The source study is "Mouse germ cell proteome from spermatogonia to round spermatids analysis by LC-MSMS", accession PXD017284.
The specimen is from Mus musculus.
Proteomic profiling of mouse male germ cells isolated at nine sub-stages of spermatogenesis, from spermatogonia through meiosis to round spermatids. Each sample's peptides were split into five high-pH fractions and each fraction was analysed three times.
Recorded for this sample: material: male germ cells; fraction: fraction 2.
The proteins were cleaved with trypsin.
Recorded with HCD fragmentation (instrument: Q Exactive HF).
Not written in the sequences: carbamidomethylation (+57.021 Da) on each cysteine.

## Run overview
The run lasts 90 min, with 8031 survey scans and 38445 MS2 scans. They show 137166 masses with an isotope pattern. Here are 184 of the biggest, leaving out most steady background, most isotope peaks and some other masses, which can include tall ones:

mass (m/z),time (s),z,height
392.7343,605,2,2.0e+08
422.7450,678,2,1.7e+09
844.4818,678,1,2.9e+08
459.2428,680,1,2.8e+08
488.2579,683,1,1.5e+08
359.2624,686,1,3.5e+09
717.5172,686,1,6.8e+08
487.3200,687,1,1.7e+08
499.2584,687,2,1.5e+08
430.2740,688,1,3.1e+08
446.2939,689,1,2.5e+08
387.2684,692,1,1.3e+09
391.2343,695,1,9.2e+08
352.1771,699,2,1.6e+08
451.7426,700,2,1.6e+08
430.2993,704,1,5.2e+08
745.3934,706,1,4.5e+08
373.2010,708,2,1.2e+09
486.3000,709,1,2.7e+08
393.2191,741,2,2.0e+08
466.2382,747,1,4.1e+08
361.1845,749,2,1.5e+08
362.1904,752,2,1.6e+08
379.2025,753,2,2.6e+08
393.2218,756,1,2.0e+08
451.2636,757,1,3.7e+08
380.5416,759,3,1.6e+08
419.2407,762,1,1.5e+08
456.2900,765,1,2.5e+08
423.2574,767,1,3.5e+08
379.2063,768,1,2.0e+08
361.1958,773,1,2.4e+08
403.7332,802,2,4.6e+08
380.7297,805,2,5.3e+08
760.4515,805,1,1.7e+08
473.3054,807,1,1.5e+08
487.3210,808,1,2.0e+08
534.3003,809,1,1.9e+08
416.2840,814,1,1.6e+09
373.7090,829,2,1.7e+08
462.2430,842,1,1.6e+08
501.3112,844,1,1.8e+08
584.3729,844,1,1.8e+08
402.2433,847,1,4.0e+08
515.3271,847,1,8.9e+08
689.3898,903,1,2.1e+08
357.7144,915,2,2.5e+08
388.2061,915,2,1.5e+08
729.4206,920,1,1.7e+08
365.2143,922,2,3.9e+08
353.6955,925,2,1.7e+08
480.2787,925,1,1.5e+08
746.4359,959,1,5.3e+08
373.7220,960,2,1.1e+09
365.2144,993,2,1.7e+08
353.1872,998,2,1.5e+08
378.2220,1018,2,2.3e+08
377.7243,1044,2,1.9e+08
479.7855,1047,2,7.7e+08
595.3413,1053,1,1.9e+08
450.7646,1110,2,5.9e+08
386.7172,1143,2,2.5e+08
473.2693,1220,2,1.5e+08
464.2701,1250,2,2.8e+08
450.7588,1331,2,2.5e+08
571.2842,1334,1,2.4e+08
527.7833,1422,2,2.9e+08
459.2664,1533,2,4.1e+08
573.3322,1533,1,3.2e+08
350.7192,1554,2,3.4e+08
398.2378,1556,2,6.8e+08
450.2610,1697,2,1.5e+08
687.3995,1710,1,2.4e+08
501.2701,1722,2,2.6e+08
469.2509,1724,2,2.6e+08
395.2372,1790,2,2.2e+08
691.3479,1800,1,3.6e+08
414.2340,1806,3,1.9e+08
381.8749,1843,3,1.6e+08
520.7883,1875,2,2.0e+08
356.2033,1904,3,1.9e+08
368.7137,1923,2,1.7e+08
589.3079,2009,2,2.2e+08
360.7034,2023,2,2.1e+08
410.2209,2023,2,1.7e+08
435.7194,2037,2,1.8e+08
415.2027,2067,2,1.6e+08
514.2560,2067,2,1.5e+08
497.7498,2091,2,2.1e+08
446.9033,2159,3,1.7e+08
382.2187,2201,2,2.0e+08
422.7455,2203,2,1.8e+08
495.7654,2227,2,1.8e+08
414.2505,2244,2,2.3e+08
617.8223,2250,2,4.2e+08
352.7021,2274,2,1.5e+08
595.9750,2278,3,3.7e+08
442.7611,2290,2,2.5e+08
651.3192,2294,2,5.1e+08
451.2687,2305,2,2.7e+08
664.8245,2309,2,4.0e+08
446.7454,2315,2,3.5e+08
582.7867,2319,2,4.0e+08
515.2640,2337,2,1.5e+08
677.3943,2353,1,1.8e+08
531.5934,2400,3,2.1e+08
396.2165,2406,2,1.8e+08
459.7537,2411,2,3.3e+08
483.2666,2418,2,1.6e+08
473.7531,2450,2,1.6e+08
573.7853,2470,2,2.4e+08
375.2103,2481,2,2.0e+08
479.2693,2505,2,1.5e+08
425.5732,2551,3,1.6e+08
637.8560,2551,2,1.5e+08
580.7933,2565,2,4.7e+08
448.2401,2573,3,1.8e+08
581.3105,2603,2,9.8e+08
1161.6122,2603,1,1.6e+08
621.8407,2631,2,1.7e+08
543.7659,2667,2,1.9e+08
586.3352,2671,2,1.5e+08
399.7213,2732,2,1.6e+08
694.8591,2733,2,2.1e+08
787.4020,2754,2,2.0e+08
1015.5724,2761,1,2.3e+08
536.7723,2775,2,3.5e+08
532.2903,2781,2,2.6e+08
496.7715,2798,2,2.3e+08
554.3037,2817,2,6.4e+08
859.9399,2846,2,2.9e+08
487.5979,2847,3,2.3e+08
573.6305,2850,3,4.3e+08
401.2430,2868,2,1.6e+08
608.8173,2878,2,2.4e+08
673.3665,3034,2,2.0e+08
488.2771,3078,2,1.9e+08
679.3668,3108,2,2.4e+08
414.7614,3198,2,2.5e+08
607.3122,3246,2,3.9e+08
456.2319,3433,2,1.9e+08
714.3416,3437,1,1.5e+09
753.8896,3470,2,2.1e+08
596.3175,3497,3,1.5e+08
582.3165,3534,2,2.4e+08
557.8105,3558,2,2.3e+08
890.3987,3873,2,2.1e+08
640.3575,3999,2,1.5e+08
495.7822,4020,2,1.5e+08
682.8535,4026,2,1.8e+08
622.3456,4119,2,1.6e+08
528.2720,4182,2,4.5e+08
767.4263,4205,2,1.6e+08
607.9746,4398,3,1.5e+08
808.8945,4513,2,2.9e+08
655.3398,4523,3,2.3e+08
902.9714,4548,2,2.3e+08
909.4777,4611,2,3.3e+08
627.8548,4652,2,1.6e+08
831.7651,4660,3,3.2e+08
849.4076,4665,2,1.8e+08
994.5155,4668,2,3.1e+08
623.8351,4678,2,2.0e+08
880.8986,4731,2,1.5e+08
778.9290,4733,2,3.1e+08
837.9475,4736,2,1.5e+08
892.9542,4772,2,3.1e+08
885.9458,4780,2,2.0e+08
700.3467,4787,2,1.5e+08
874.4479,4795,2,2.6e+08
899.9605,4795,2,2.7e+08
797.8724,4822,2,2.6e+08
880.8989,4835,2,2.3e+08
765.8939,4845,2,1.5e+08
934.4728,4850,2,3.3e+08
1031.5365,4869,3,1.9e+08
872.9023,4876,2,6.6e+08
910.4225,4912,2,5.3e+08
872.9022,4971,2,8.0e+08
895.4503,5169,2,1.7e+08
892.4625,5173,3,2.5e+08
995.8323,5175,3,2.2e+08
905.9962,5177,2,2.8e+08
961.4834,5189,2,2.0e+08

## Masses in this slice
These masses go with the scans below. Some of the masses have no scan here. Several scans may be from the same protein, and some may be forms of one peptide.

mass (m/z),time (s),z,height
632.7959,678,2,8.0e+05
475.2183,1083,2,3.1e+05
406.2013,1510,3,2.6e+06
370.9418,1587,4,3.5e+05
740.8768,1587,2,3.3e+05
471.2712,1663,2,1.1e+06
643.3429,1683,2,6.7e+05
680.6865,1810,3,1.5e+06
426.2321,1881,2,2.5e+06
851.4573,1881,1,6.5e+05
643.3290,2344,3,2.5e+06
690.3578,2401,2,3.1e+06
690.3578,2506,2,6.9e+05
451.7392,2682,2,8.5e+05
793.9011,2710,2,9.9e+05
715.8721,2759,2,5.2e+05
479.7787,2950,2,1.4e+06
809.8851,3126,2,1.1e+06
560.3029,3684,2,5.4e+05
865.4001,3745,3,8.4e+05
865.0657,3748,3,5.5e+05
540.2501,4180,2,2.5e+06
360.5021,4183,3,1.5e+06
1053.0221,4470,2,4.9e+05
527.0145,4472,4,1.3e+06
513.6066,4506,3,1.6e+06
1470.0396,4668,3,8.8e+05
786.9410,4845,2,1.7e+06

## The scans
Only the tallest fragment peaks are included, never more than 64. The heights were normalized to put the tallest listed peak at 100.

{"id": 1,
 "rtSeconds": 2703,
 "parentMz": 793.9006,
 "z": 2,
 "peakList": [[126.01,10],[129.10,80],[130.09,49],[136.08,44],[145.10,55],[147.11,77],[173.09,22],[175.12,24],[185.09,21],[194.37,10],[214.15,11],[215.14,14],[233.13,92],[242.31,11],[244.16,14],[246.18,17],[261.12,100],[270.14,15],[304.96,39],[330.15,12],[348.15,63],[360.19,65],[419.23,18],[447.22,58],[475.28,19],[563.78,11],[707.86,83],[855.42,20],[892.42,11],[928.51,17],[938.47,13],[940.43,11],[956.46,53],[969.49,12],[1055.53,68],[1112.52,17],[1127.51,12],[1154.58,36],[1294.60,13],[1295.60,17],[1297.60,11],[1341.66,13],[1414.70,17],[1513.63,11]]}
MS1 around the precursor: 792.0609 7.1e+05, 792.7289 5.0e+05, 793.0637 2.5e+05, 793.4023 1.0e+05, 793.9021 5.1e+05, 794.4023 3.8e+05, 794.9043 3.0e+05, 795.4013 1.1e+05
Match: TAPYVVTGSVDQTVK with a sodium ion in place of a proton (+21.982 Da) (unlocalised) - fairly high, 90%
Annotation: [(129.10, "y1-H2O"), (130.09, "y1-NH3"), (136.08, "imm Y"), (145.10, "a2"), (147.11, "y1"), (173.09, "b2"), (233.13, "int. PY-CO"), (246.18, "y2"), (261.12, "int. PY"), (270.14, "b3"), (360.19, "int. PYV"), (475.28, "y4"), (707.86, "y13 2+"), (855.42, "y8"), (956.46, "y9"), (1055.53, "y10"), (1112.52, "b11"), (1414.70, "y13")]

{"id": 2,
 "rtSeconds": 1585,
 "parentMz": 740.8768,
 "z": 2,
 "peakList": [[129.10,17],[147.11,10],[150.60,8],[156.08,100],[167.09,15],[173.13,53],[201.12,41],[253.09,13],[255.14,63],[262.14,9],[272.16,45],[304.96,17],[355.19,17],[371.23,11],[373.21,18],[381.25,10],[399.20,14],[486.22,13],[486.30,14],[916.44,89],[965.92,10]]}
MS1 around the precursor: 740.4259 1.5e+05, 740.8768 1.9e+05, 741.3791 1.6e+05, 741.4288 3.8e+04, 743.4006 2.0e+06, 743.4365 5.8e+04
Match: SLAVGHPGYISHDK - high, 99%
Annotation: [(129.10, "y1-H2O"), (147.11, "y1"), (173.13, "a2"), (201.12, "b2"), (253.09, "int. HD"), (262.14, "y2"), (272.16, "b3"), (371.23, "b4"), (399.20, "y3"), (486.22, "y4"), (916.44, "y8")]

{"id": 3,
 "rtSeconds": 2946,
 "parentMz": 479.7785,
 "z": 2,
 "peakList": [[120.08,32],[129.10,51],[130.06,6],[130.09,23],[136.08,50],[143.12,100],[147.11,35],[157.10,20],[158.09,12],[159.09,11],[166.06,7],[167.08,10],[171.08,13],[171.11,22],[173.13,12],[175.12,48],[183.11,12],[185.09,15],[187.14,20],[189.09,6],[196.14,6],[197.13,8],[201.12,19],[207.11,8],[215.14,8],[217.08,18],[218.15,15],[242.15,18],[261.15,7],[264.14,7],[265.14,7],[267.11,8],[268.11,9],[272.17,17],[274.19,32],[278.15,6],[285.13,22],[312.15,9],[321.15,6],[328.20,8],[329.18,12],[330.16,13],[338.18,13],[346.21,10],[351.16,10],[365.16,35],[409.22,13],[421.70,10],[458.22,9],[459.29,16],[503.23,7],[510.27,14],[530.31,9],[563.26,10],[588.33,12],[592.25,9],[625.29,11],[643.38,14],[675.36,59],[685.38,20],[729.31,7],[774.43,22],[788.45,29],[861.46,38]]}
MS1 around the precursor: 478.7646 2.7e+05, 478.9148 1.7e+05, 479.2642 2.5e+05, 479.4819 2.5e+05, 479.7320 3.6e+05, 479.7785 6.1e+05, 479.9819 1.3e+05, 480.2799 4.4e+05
Match: GIISELQAK - high, 99%
Annotation: [(129.10, "y1-H2O"), (130.09, "y1-NH3"), (143.12, "a2"), (147.11, "y1"), (171.11, "b2"), (201.12, "y2-NH3"), (218.15, "y2"), (312.15, "int. ISE-H2O"), (328.20, "y3-H2O"), (329.18, "y3-NH3"), (330.16, "int. ISE"), (346.21, "y3"), (458.22, "int. SELQ"), (459.29, "y4"), (588.33, "y5"), (675.36, "y6"), (788.45, "y7")]

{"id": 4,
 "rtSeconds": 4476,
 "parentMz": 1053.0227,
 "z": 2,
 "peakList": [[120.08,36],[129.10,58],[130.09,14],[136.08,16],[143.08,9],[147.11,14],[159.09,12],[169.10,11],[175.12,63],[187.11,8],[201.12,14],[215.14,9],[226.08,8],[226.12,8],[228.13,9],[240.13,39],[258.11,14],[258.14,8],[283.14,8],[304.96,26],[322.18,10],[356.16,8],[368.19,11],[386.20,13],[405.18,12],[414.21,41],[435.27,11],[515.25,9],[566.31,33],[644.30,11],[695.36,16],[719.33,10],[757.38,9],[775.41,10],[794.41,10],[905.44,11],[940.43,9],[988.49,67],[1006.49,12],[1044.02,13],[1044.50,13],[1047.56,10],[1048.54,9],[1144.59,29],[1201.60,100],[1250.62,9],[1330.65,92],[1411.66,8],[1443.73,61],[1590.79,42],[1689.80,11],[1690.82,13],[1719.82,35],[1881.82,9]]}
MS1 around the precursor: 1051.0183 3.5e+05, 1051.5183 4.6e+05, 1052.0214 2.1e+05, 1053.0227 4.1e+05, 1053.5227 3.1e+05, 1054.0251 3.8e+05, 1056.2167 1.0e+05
Match: EKQEFLEGGVGHVEMLFR - high, 99%
Annotation: [(120.08, "imm F"), (175.12, "y1"), (240.13, "b2-H2O"), (258.11, "int. QE"), (258.14, "b2"), (322.18, "y2"), (368.19, "b3-H2O"), (386.20, "b3"), (405.18, "int. QEF"), (435.27, "y3"), (515.25, "b4"), (566.31, "y4"), (644.30, "b5-H2O"), (695.36, "y5"), (757.38, "b6-H2O"), (794.41, "y6"), (988.49, "y8"), (1044.02, "prec-H2O 2+"), (1044.50, "prec-NH3 2+"), (1144.59, "y10"), (1201.60, "y11"), (1330.65, "y12"), (1443.73, "y13"), (1590.79, "y14"), (1719.82, "y15")]

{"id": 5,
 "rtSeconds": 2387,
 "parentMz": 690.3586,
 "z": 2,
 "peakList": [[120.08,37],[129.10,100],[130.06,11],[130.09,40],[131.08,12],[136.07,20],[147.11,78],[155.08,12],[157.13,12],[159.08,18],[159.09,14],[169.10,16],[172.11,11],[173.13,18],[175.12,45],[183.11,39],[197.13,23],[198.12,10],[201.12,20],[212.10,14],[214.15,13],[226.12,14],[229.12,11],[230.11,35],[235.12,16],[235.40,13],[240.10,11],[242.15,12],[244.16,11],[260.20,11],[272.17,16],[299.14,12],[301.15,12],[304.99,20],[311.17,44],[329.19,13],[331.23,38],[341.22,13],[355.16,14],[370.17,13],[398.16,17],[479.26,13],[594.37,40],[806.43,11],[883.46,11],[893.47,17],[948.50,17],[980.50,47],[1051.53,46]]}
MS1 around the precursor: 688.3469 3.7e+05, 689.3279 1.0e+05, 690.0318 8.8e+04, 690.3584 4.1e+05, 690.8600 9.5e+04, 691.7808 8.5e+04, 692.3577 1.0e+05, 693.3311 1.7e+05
Match: VTQASSNN[Deamidated]FVAIK - low, 50% / VTQASSN[Deamidated]NFVAIK - low, 45%
Annotation (first sequence): [(120.08, "imm F"), (129.10, "y1-H2O"), (130.09, "y1-NH3"), (131.08, "int. AS-CO"), (147.11, "y1"), (159.08, "int. AS"), (173.13, "a2"), (183.11, "b2-H2O"), (201.12, "b2"), (212.10, "int. TQ-H2O"), (230.11, "int. TQ"), (260.20, "y2"), (301.15, "int. TQA"), (311.17, "b3-H2O"), (331.23, "y3"), (806.43, "y7"), (893.47, "y8"), (980.50, "y9"), (1051.53, "y10")]

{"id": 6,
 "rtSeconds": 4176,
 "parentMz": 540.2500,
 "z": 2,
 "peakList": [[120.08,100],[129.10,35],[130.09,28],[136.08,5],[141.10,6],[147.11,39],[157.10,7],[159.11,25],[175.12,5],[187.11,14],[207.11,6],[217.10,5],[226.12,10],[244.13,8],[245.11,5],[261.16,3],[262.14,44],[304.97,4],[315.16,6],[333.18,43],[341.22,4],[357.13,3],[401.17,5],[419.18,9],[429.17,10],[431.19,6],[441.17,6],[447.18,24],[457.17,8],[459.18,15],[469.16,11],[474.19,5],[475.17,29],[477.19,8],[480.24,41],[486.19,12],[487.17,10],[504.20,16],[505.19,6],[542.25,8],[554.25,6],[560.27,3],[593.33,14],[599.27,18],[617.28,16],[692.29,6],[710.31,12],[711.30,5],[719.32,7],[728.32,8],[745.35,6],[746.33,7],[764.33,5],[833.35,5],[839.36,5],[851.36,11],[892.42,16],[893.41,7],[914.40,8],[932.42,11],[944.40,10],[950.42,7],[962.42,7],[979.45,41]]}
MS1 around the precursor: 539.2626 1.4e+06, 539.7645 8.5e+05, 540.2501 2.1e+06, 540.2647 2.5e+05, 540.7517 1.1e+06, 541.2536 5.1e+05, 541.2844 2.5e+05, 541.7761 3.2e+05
Match: VSFELFADK, carrying an aluminium ion in place of three protons (+23.958 Da) at an undetermined site - fairly high, 90%
Annotation: [(120.08, "imm F"), (129.10, "y1-H2O"), (130.09, "y1-NH3"), (147.11, "y1"), (159.11, "a2"), (187.11, "b2"), (244.13, "y2-H2O"), (245.11, "y2-NH3"), (261.16, "int. LF"), (262.14, "y2"), (315.16, "y3-H2O"), (333.18, "y3"), (459.18, "a4"), (469.16, "b4-H2O"), (480.24, "y4"), (487.17, "b4"), (593.33, "y5"), (728.32, "y6-H2O"), (746.33, "y6"), (962.42, "y8-H2O")]

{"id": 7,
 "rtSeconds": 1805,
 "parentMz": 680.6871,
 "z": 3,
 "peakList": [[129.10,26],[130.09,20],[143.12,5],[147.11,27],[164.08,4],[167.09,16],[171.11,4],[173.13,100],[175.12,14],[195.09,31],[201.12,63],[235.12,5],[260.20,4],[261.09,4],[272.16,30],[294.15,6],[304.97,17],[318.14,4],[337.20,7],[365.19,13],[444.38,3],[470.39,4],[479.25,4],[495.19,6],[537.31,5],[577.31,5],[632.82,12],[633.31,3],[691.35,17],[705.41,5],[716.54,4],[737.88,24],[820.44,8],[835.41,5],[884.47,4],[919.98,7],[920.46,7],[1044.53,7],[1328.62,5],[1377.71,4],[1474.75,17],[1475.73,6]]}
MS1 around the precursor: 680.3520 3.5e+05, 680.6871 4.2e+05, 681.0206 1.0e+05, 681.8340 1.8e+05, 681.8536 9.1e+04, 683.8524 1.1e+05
Match: SLAVGHPGYISHDKETSIK isolated at M+1 - high, 99%
Annotation: [(129.10, "y1-H2O"), (130.09, "y1-NH3"), (143.12, "int. AV-CO"), (147.11, "y1"), (167.09, "int. GH-CO"), (171.11, "int. AV"), (173.13, "a2"), (195.09, "int. GH"), (201.12, "b2"), (235.12, "int. HP"), (260.20, "y2"), (272.16, "b3"), (294.15, "int. VGH"), (318.14, "int. PGY"), (365.19, "int. AVGH"), (479.25, "y8 2+"), (577.31, "y5"), (705.41, "y6"), (737.88, "y13 2+"), (820.44, "y7"), (919.98, "y17 2+"), (1044.53, "y9"), (1377.71, "y12"), (1474.75, "y13")]

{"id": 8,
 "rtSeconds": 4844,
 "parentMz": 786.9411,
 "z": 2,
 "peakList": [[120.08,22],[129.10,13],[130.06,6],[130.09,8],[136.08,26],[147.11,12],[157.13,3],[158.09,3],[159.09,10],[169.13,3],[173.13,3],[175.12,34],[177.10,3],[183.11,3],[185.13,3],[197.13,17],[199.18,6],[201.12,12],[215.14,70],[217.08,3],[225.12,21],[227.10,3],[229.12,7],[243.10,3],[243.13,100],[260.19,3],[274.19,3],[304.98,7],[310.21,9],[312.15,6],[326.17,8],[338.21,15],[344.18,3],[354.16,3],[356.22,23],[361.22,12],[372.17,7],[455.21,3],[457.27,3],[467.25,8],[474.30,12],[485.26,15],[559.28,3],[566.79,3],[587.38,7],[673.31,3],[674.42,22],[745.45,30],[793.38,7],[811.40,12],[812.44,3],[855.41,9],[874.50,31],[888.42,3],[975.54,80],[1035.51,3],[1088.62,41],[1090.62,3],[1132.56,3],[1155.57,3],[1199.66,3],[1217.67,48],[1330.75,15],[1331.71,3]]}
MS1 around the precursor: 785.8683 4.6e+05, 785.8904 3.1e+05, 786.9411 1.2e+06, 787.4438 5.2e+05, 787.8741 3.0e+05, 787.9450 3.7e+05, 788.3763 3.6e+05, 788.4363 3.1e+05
Match: ELIELTEASLLSVR - high, 99%
Annotation: [(158.09, "y1-NH3"), (173.13, "int. SL-CO"), (175.12, "y1"), (183.11, "int. SL-H2O"), (201.12, "int. SL"), (215.14, "a2"), (225.12, "b2-H2O"), (243.13, "b2"), (274.19, "y2"), (338.21, "b3-H2O"), (356.22, "b3"), (361.22, "y3"), (457.27, "a4"), (467.25, "b4-H2O"), (474.30, "y4"), (485.26, "b4"), (587.38, "y5"), (674.42, "y6"), (745.45, "y7"), (874.50, "y8"), (975.54, "y9"), (1088.62, "y10"), (1199.66, "y11-H2O"), (1217.67, "y11"), (1330.75, "y12")]

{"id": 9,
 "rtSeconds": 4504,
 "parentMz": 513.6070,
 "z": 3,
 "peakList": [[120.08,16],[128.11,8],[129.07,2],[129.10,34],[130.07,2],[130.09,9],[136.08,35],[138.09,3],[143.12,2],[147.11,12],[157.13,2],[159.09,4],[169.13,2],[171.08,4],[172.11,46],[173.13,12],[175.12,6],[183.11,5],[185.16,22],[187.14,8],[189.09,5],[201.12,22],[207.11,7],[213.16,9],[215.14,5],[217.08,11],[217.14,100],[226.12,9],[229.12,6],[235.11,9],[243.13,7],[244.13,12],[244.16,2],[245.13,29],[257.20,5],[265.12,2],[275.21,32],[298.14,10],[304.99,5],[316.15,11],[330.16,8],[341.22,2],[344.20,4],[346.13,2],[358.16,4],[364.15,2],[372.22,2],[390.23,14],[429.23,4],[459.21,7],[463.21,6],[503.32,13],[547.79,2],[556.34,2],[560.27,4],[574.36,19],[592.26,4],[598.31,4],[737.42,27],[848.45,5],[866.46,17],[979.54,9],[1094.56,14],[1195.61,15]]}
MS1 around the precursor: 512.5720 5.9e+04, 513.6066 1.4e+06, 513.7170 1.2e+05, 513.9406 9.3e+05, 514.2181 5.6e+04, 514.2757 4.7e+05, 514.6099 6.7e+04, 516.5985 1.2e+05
Match: MLVTDLEYALDKK - high, 99%
Annotation: [(129.10, "y1-H2O"), (130.09, "y1-NH3"), (136.08, "imm Y"), (147.11, "y1"), (173.13, "int. VT-CO"), (183.11, "int. VT-H2O"), (185.16, "int. LV-CO"), (189.09, "int. TD-CO"), (201.12, "int. VT"), (207.11, "int. YA-CO"), (213.16, "int. LV"), (215.14, "int. LE-CO"), (217.08, "int. TD"), (217.14, "a2"), (229.12, "int. DL"), (235.11, "int. YA"), (243.13, "int. LE"), (244.13, "int. DK"), (245.13, "b2"), (257.20, "y2-H2O"), (275.21, "y2"), (298.14, "int. VTD-H2O"), (316.15, "int. VTD"), (330.16, "int. TDL"), (344.20, "b3"), (358.16, "int. DLE"), (364.15, "int. EYA"), (372.22, "y3-H2O"), (390.23, "y3"), (429.23, "int. LVTD"), (459.21, "int. TDLE"), (463.21, "int. YALD"), (503.32, "y4"), (547.79, "y9 2+"), (556.34, "y5-H2O"), (560.27, "b5"), (574.36, "y5"), (598.31, "y10 2+"), (737.42, "y6"), (848.45, "y7-H2O"), (866.46, "y7"), (979.54, "y8"), (1094.56, "y9"), (1195.61, "y10")]

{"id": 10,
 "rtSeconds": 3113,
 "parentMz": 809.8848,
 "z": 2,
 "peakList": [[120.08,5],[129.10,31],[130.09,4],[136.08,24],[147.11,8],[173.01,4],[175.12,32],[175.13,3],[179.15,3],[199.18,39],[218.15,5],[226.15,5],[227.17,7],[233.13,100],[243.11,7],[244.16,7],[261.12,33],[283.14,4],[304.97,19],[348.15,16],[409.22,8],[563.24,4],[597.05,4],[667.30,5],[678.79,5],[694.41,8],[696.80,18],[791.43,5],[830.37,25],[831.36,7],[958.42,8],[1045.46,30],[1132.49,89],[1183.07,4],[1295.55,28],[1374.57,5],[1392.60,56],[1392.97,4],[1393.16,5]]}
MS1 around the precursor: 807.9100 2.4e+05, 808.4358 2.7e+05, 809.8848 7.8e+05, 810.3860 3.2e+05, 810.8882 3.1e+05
Match: IIPYSSQYEEAYR - high, 99%
Annotation: [(136.08, "imm Y"), (175.12, "y1"), (199.18, "a2"), (227.17, "b2"), (233.13, "int. PY-CO"), (261.12, "int. PY"), (348.15, "int. PYS"), (409.22, "y3"), (563.24, "int. PYSSQ"), (667.30, "y5"), (696.80, "y11 2+"), (830.37, "y6"), (958.42, "y7"), (1045.46, "y8"), (1132.49, "y9"), (1295.55, "y10"), (1392.60, "y11")]

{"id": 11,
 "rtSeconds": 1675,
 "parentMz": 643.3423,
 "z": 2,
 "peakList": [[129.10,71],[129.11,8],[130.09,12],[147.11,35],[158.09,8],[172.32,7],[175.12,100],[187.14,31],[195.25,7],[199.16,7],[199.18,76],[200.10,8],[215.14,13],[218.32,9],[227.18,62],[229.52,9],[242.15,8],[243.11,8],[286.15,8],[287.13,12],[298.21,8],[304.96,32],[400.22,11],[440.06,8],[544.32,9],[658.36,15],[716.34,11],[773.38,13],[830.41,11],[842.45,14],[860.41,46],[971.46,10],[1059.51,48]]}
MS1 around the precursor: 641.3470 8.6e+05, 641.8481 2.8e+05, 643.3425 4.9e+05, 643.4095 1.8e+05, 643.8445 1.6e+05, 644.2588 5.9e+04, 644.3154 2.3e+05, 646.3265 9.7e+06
Match: ILAQSN[Deamidated]NQQLR - fairly high, 95%
Annotation: [(129.11, "imm R"), (158.09, "y1-NH3"), (175.12, "y1"), (199.18, "a2"), (200.10, "int. AQ"), (227.18, "b2"), (242.15, "int. QL"), (243.11, "int. NQ"), (287.13, "int. AQS"), (298.21, "b3"), (400.22, "int. LAQS"), (544.32, "y4"), (658.36, "y5"), (773.38, "y6"), (860.41, "y7"), (971.46, "y8-NH3"), (1059.51, "y9")]

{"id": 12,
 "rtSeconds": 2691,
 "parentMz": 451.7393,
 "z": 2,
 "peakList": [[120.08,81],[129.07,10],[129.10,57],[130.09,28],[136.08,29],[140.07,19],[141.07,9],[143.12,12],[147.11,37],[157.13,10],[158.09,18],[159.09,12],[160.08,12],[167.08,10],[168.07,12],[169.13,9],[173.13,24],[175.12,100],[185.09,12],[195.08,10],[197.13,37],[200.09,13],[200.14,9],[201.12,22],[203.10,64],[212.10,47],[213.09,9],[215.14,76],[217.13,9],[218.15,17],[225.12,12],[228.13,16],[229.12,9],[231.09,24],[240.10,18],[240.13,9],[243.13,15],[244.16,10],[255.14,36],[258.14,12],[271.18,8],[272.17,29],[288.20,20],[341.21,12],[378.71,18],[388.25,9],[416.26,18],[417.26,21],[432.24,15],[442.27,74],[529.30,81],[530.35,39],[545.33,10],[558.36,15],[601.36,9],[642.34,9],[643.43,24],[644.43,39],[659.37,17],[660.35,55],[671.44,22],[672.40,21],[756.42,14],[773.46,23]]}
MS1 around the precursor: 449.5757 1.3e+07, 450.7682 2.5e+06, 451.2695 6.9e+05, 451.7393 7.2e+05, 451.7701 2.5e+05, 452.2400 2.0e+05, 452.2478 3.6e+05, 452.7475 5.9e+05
Match: ELMSGLPR - high, 99%
Annotation: [(158.09, "y1-NH3"), (175.12, "y1"), (215.14, "a2"), (225.12, "b2-H2O"), (240.13, "int. SGL-H2O"), (243.13, "b2"), (255.14, "y2-NH3"), (258.14, "int. SGL"), (272.17, "y2"), (442.27, "y4"), (529.30, "y5"), (642.34, "y6-H2O"), (660.35, "y6")]

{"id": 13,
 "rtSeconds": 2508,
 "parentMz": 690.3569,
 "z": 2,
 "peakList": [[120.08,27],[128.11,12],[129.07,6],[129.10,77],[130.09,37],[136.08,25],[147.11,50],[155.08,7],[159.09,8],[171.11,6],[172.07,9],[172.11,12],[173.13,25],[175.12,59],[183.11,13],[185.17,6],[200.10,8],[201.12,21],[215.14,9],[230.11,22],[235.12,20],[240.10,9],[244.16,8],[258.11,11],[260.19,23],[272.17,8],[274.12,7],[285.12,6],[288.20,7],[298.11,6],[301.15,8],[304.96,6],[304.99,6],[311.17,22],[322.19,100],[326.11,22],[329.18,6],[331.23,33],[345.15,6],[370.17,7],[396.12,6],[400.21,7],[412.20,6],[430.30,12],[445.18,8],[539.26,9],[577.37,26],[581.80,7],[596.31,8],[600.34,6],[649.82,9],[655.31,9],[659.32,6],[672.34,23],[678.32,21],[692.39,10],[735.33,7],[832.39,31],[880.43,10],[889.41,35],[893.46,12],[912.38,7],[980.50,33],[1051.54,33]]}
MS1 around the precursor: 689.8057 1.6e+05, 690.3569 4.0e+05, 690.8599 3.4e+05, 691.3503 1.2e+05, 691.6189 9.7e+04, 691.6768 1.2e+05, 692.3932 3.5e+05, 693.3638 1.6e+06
Match: VTQASSNN[Deamidated]FVAIK - fairly high, 95% / VTQASSN[Deamidated]NFVAIK - very low, 5%
Annotation (first sequence): [(120.08, "imm F"), (129.10, "y1-H2O"), (130.09, "y1-NH3"), (147.11, "y1"), (173.13, "a2"), (183.11, "b2-H2O"), (201.12, "b2"), (260.19, "y2"), (301.15, "int. TQA"), (311.17, "b3-H2O"), (329.18, "b3"), (331.23, "y3"), (400.21, "b4"), (430.30, "y4"), (577.37, "y5"), (692.39, "y6"), (893.46, "y8"), (980.50, "y9"), (1051.54, "y10")]

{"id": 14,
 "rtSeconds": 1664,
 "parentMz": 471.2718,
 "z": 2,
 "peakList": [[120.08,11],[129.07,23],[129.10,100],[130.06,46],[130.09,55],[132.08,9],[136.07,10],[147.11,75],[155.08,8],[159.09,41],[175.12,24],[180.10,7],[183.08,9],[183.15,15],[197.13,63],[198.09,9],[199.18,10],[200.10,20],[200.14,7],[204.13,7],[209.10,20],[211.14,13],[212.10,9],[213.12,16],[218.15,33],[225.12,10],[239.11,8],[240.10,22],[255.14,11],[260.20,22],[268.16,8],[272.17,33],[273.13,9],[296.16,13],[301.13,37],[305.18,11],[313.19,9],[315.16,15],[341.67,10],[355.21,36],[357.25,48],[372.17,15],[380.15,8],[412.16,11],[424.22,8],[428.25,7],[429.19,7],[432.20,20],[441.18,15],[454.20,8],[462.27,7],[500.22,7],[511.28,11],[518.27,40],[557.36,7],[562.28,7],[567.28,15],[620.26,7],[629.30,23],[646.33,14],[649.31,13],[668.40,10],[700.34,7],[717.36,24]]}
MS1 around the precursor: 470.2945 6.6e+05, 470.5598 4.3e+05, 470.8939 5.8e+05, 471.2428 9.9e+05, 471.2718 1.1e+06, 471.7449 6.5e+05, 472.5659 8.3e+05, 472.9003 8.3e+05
Match: QQQSLPLK - high, 98%
Annotation: [(129.10, "y1-H2O"), (130.09, "y1-NH3"), (147.11, "y1"), (239.11, "b2-H2O"), (240.10, "b2-NH3"), (260.20, "y2"), (357.25, "y3"), (454.20, "b4-H2O"), (462.27, "prec-H2O 2+"), (557.36, "y5"), (567.28, "b5-H2O"), (668.40, "y6-NH3")]
Looks chimeric with: KLGEM[Oxidation]WSEQSAK (3+), giving y2 218.15, y3 305.18, b4 428.25, y5 562.28, y6 649.31

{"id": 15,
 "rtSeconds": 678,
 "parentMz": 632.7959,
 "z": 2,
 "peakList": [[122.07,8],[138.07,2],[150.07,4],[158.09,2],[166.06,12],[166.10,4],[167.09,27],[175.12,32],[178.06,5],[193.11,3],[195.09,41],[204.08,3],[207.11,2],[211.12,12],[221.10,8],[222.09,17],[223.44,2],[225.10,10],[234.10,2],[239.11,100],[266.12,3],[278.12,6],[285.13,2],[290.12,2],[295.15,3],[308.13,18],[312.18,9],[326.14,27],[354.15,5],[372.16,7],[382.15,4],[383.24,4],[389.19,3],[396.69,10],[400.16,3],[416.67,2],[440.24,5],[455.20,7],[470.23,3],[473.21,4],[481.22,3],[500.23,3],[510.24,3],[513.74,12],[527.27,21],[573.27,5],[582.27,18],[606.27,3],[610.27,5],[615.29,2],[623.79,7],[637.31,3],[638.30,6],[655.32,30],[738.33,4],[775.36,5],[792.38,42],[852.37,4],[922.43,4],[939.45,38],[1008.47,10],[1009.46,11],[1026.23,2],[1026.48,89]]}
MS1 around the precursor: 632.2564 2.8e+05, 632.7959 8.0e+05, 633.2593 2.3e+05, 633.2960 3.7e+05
Match: THSFHQSQHR - high, 99%
Annotation: [(158.09, "y1-NH3"), (175.12, "y1"), (211.12, "a2"), (221.10, "b2-H2O"), (225.10, "int. HS"), (239.11, "b2"), (266.12, "int. HQ"), (285.13, "int. FH"), (295.15, "y2-NH3"), (308.13, "b3-H2O"), (312.18, "y2"), (326.14, "b3"), (354.15, "int. HSF-H2O"), (372.16, "int. HSF"), (396.69, "y6 2+"), (440.24, "y3"), (455.20, "b4-H2O"), (470.23, "y7 2+"), (473.21, "b4"), (481.22, "int. HQSQ"), (500.23, "int. SFHQ"), (510.24, "y4-NH3"), (513.74, "y8 2+"), (527.27, "y4"), (573.27, "y9-H2O 2+"), (582.27, "y9 2+"), (610.27, "b5"), (623.79, "prec-H2O 2+"), (637.31, "y5-H2O"), (638.30, "y5-NH3"), (655.32, "y5"), (738.33, "b6"), (775.36, "y6-NH3"), (792.38, "y6"), (922.43, "y7-NH3"), (939.45, "y7"), (1008.47, "y8-H2O"), (1009.46, "y8-NH3"), (1026.48, "y8")]

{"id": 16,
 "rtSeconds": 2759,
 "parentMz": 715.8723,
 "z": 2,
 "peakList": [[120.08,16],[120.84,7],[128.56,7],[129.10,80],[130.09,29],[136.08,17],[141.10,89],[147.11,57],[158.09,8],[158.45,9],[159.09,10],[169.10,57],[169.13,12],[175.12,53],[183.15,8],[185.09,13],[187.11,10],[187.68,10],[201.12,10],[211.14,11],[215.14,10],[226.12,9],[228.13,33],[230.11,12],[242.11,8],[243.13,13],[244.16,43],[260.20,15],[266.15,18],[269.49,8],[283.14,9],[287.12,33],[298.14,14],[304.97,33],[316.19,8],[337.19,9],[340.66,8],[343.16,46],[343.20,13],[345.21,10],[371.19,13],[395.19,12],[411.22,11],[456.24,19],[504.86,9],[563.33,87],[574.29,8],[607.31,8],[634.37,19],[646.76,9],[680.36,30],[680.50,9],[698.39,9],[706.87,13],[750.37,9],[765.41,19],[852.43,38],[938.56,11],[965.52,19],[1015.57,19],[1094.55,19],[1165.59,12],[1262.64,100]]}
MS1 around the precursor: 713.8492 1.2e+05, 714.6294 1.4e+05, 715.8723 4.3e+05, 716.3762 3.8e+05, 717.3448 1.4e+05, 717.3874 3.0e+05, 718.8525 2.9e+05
Match: APPAELSMAPPPPR - high, 99%
Annotation: [(141.10, "a2"), (158.09, "y1-NH3"), (169.10, "b2"), (175.12, "y1"), (201.12, "int. LS"), (215.14, "int. EL-CO"), (243.13, "int. EL"), (266.15, "b3"), (298.14, "int. PAE"), (337.19, "b4"), (395.19, "int. PPAE"), (411.22, "int. PAEL"), (563.33, "y5"), (574.29, "y11-H2O 2+"), (634.37, "y6"), (680.36, "y13 2+"), (706.87, "prec-H2O 2+"), (765.41, "y7"), (852.43, "y8"), (965.52, "y9"), (1094.55, "y10"), (1165.59, "y11"), (1262.64, "y12")]

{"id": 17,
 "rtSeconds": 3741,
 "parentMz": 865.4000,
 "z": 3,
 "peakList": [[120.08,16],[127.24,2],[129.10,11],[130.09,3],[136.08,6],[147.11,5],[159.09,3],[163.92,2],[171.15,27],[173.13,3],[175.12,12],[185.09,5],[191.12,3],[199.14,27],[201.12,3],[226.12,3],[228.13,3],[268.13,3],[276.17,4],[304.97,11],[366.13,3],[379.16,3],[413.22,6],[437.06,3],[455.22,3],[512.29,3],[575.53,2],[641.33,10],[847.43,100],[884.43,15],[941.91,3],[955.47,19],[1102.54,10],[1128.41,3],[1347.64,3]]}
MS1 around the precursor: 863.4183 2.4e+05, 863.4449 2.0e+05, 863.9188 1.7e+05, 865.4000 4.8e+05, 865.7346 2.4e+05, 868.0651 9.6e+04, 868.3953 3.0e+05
Match: VVEPSTVDTGTCSSAFAGWEVHTR isolated at M+1 - fairly high, 90%
Annotation: [(120.08, "imm F"), (159.09, "imm W"), (171.15, "a2"), (173.13, "int. TV-CO"), (175.12, "y1"), (185.09, "int. PS"), (199.14, "b2"), (201.12, "int. TV"), (276.17, "y2"), (413.22, "y3"), (512.29, "y4"), (641.33, "y5"), (884.43, "y7"), (955.47, "y8"), (1102.54, "y9"), (1347.64, "y12")]

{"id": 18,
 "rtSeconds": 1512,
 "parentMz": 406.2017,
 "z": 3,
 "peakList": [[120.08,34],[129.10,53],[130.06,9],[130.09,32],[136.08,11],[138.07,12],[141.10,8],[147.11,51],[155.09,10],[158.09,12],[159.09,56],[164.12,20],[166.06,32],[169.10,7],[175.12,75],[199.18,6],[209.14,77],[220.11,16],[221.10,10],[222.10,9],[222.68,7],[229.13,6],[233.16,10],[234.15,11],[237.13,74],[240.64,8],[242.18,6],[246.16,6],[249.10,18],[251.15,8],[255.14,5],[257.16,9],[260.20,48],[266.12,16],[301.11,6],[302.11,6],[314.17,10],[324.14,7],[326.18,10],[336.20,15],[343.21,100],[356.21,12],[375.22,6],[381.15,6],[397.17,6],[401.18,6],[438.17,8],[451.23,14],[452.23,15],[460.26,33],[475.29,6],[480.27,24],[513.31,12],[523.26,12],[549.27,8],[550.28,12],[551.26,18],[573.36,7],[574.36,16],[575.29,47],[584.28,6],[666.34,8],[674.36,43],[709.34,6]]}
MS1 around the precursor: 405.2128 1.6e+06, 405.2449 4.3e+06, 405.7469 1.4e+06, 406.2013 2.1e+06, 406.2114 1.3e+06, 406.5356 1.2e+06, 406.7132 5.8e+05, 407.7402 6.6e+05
Match: HQDGLWHPAR - high, 99%
Annotation: [(158.09, "y1-NH3"), (159.09, "imm W"), (175.12, "y1"), (229.13, "y2-NH3"), (240.64, "y4 2+"), (246.16, "y2"), (249.10, "b2-NH3"), (266.12, "b2"), (301.11, "int. QDG"), (326.18, "y3-NH3"), (343.21, "y3"), (381.15, "b3"), (438.17, "b4"), (480.27, "y4"), (523.26, "a5"), (551.26, "b5"), (666.34, "y5")]

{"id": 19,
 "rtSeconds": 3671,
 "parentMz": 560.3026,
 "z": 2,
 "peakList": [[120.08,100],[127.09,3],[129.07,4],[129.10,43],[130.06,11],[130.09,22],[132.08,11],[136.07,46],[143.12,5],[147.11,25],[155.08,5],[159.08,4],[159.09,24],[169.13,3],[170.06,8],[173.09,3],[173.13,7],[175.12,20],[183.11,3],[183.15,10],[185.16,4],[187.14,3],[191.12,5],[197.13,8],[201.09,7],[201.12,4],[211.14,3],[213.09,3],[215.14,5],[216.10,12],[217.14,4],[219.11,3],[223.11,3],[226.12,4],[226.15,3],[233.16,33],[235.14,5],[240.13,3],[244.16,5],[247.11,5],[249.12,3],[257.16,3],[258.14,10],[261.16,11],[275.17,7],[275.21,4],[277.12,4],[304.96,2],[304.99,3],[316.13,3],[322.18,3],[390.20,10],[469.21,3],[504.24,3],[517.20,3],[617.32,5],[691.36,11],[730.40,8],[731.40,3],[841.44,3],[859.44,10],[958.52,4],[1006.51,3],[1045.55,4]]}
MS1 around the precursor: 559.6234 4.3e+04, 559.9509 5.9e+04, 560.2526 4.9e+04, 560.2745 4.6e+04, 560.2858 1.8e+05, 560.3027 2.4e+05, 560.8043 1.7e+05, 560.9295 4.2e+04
Match: LFEILNDQK - high, 99%
Annotation: [(120.08, "imm F"), (129.10, "y1-H2O"), (130.09, "y1-NH3"), (147.11, "y1"), (233.16, "a2"), (249.12, "int. FE-CO"), (257.16, "y2-H2O"), (258.14, "y2-NH3"), (261.16, "b2"), (275.17, "y2"), (277.12, "int. FE"), (390.20, "b3"), (504.24, "y4"), (617.32, "y5"), (730.40, "b6"), (841.44, "y7-H2O"), (859.44, "y7"), (1006.51, "y8")]

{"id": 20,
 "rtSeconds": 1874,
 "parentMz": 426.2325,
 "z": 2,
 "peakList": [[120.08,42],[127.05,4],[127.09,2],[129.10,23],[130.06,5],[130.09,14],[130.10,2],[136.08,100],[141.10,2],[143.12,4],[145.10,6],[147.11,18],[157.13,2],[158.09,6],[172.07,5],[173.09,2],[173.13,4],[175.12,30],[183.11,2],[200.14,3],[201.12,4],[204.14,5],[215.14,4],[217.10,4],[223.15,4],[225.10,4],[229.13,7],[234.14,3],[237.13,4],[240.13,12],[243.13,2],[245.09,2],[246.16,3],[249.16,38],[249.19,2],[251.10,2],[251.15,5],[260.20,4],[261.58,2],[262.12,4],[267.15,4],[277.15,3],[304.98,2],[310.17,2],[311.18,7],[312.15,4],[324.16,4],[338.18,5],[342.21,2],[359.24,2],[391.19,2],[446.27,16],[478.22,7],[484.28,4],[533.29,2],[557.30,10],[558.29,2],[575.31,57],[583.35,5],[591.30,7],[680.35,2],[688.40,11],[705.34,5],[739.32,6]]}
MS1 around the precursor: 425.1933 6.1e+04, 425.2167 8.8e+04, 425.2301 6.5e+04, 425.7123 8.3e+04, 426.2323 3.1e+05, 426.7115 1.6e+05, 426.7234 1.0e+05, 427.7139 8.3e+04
Match: YIESLAR - high, 99%
Annotation: [(136.08, "imm Y"), (158.09, "y1-NH3"), (173.13, "int. SL-CO"), (175.12, "y1"), (183.11, "int. SL-H2O"), (201.12, "int. SL"), (215.14, "int. IE-CO"), (229.13, "y2-NH3"), (243.13, "int. IE"), (246.16, "y2"), (249.16, "a2"), (277.15, "b2"), (342.21, "y3-NH3"), (359.24, "y3"), (446.27, "y4"), (557.30, "y5-H2O"), (575.31, "y5"), (688.40, "y6")]

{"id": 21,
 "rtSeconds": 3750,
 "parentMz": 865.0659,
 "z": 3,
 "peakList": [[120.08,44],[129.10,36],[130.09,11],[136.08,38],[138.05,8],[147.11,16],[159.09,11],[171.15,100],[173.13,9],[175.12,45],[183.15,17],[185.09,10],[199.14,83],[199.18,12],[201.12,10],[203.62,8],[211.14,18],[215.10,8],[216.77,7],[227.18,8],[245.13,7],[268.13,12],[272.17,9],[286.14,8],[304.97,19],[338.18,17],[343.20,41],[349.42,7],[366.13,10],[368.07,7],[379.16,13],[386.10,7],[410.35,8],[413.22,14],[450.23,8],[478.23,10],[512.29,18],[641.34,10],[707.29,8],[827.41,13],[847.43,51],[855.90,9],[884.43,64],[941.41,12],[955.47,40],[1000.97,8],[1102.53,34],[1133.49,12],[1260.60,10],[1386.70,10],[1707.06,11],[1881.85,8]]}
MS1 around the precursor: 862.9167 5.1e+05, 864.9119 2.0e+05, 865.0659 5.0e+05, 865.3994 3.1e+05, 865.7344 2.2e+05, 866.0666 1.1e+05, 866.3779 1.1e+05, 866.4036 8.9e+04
Match: VVEPSTVDTGTCSSAFAGWEVHTR - high, 99%
Annotation: [(120.08, "imm F"), (159.09, "imm W"), (171.15, "a2"), (173.13, "int. TV-CO"), (175.12, "y1"), (185.09, "int. PS"), (199.14, "b2"), (201.12, "int. TV"), (215.10, "int. VD"), (268.13, "int. PST-H2O"), (286.14, "int. PST"), (338.18, "int. VHT"), (413.22, "y3"), (512.29, "y4"), (641.34, "y5"), (827.41, "b8"), (884.43, "y7"), (941.41, "y17 2+"), (955.47, "y8"), (1102.53, "y9"), (1133.49, "y21 2+"), (1260.60, "y11"), (1881.85, "y17")]

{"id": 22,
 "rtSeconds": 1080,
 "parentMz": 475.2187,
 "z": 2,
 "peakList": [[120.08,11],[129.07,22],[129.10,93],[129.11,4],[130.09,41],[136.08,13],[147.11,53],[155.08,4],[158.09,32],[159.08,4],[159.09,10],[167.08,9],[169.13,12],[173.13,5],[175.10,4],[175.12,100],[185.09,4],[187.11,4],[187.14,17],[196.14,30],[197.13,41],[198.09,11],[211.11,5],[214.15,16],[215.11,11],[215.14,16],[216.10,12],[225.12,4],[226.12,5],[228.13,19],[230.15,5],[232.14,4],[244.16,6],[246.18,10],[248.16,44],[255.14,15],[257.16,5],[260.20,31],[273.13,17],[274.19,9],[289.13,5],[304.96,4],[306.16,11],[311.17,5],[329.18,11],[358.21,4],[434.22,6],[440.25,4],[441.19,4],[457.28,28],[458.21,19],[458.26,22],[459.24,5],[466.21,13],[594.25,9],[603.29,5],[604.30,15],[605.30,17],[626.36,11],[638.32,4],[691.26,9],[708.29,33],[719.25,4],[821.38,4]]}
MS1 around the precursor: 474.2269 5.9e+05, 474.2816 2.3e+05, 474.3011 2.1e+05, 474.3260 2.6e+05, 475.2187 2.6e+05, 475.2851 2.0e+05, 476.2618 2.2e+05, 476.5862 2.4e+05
Match: QINCQMR - high, 99%
Annotation: [(129.11, "imm R"), (158.09, "y1-NH3"), (175.12, "y1"), (214.15, "a2"), (225.12, "b2-NH3"), (289.13, "y2-NH3"), (306.16, "y2"), (434.22, "y3"), (466.21, "prec-H2O 2+"), (594.25, "y4"), (691.26, "y5-NH3"), (708.29, "y5"), (821.38, "y6")]

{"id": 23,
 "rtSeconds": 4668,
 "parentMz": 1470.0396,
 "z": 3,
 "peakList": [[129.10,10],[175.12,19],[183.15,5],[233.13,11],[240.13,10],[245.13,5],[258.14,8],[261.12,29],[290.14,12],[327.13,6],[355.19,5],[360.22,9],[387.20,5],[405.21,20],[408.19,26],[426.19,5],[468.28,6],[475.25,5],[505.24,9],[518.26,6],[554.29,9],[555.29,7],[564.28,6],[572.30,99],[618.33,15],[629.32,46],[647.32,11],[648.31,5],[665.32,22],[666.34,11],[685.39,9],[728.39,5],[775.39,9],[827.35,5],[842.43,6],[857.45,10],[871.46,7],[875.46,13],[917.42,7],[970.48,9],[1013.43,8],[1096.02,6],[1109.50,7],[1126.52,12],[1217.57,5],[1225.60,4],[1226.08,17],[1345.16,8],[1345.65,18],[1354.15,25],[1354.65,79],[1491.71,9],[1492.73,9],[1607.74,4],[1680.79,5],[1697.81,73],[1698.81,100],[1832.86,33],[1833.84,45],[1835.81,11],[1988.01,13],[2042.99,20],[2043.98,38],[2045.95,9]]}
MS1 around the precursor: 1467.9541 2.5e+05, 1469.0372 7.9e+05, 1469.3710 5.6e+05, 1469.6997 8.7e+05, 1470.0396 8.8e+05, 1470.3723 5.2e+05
Match: unassigned

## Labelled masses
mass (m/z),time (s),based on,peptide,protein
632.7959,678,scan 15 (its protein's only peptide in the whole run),THSFHQSQHR,Pphln1 (rests on one peptide)
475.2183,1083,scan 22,QINCQMR,Tdrd7
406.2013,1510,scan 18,HQDGLWHPAR,Zgpat
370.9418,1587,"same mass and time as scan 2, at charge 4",SLAVGHPGYISHDK,Flcn
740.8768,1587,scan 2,SLAVGHPGYISHDK,Flcn
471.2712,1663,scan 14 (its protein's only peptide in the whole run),QQQSLPLK,Tdrd12 (rests on one peptide)
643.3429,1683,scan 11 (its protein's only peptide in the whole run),ILAQSN[Deamidated]NQQLR,Ncoa6 (rests on one peptide)
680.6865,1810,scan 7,SLAVGHPGYISHDKETSIK isolated at M+1,Flcn
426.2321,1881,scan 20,YIESLAR,Clasp1
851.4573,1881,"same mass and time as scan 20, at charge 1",YIESLAR,Clasp1
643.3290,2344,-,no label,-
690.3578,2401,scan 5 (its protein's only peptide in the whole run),VTQASSNN[Deamidated]FVAIK (site uncertain),Ubxn4 (rests on one peptide)
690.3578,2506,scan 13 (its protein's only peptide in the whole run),VTQASSNN[Deamidated]FVAIK (site uncertain),Ubxn4 (rests on one peptide)
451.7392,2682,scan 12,ELMSGLPR,Ddx59
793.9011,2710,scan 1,TAPYVVTGSVDQTVK + a sodium ion in place of a proton (+21.982 Da) (site open),Pafah1b1
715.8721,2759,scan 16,APPAELSMAPPPPR,Cbll1
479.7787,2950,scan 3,GIISELQAK,Flcn
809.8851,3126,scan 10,IIPYSSQYEEAYR,Flcn
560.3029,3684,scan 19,LFEILNDQK,Ddx59
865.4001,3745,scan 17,VVEPSTVDTGTCSSAFAGWEVHTR isolated at M+1,Zgpat
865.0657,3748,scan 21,VVEPSTVDTGTCSSAFAGWEVHTR,Zgpat
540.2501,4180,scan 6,VSFELFADK + an aluminium ion in place of three protons (+23.958 Da) (site open),Ppia
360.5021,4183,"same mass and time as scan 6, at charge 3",VSFELFADK + an aluminium ion in place of three protons (+23.958 Da) (site open),Ppia
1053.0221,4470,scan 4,EKQEFLEGGVGHVEMLFR,Wdr45b
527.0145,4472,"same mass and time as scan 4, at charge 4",EKQEFLEGGVGHVEMLFR,Wdr45b
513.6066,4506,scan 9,MLVTDLEYALDKK,Smg7
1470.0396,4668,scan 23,no label,-
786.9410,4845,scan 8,ELIELTEASLLSVR,Zgpat

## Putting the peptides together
- Scans 2, 3, 7 and 10: 4 peptides of Folliculin (Flcn, Q8QZS3). These scans cover residues 87-105, 195-203 and 402-414 of its 579 residues.
- Scans 8, 17, 18 and 21: 3 peptides of Zinc finger CCCH-type with G patch domain-containing protein (Zgpat, Q8VDM1). These scans cover residues 45-58, 227-236 and 291-314 of its 511 residues.
- Scans 12 and 19: 2 peptides of Probable ATP-dependent RNA helicase DDX59 (Ddx59, Q9DBN9). These scans cover residues 293-300 and 433-441 of its 619 residues.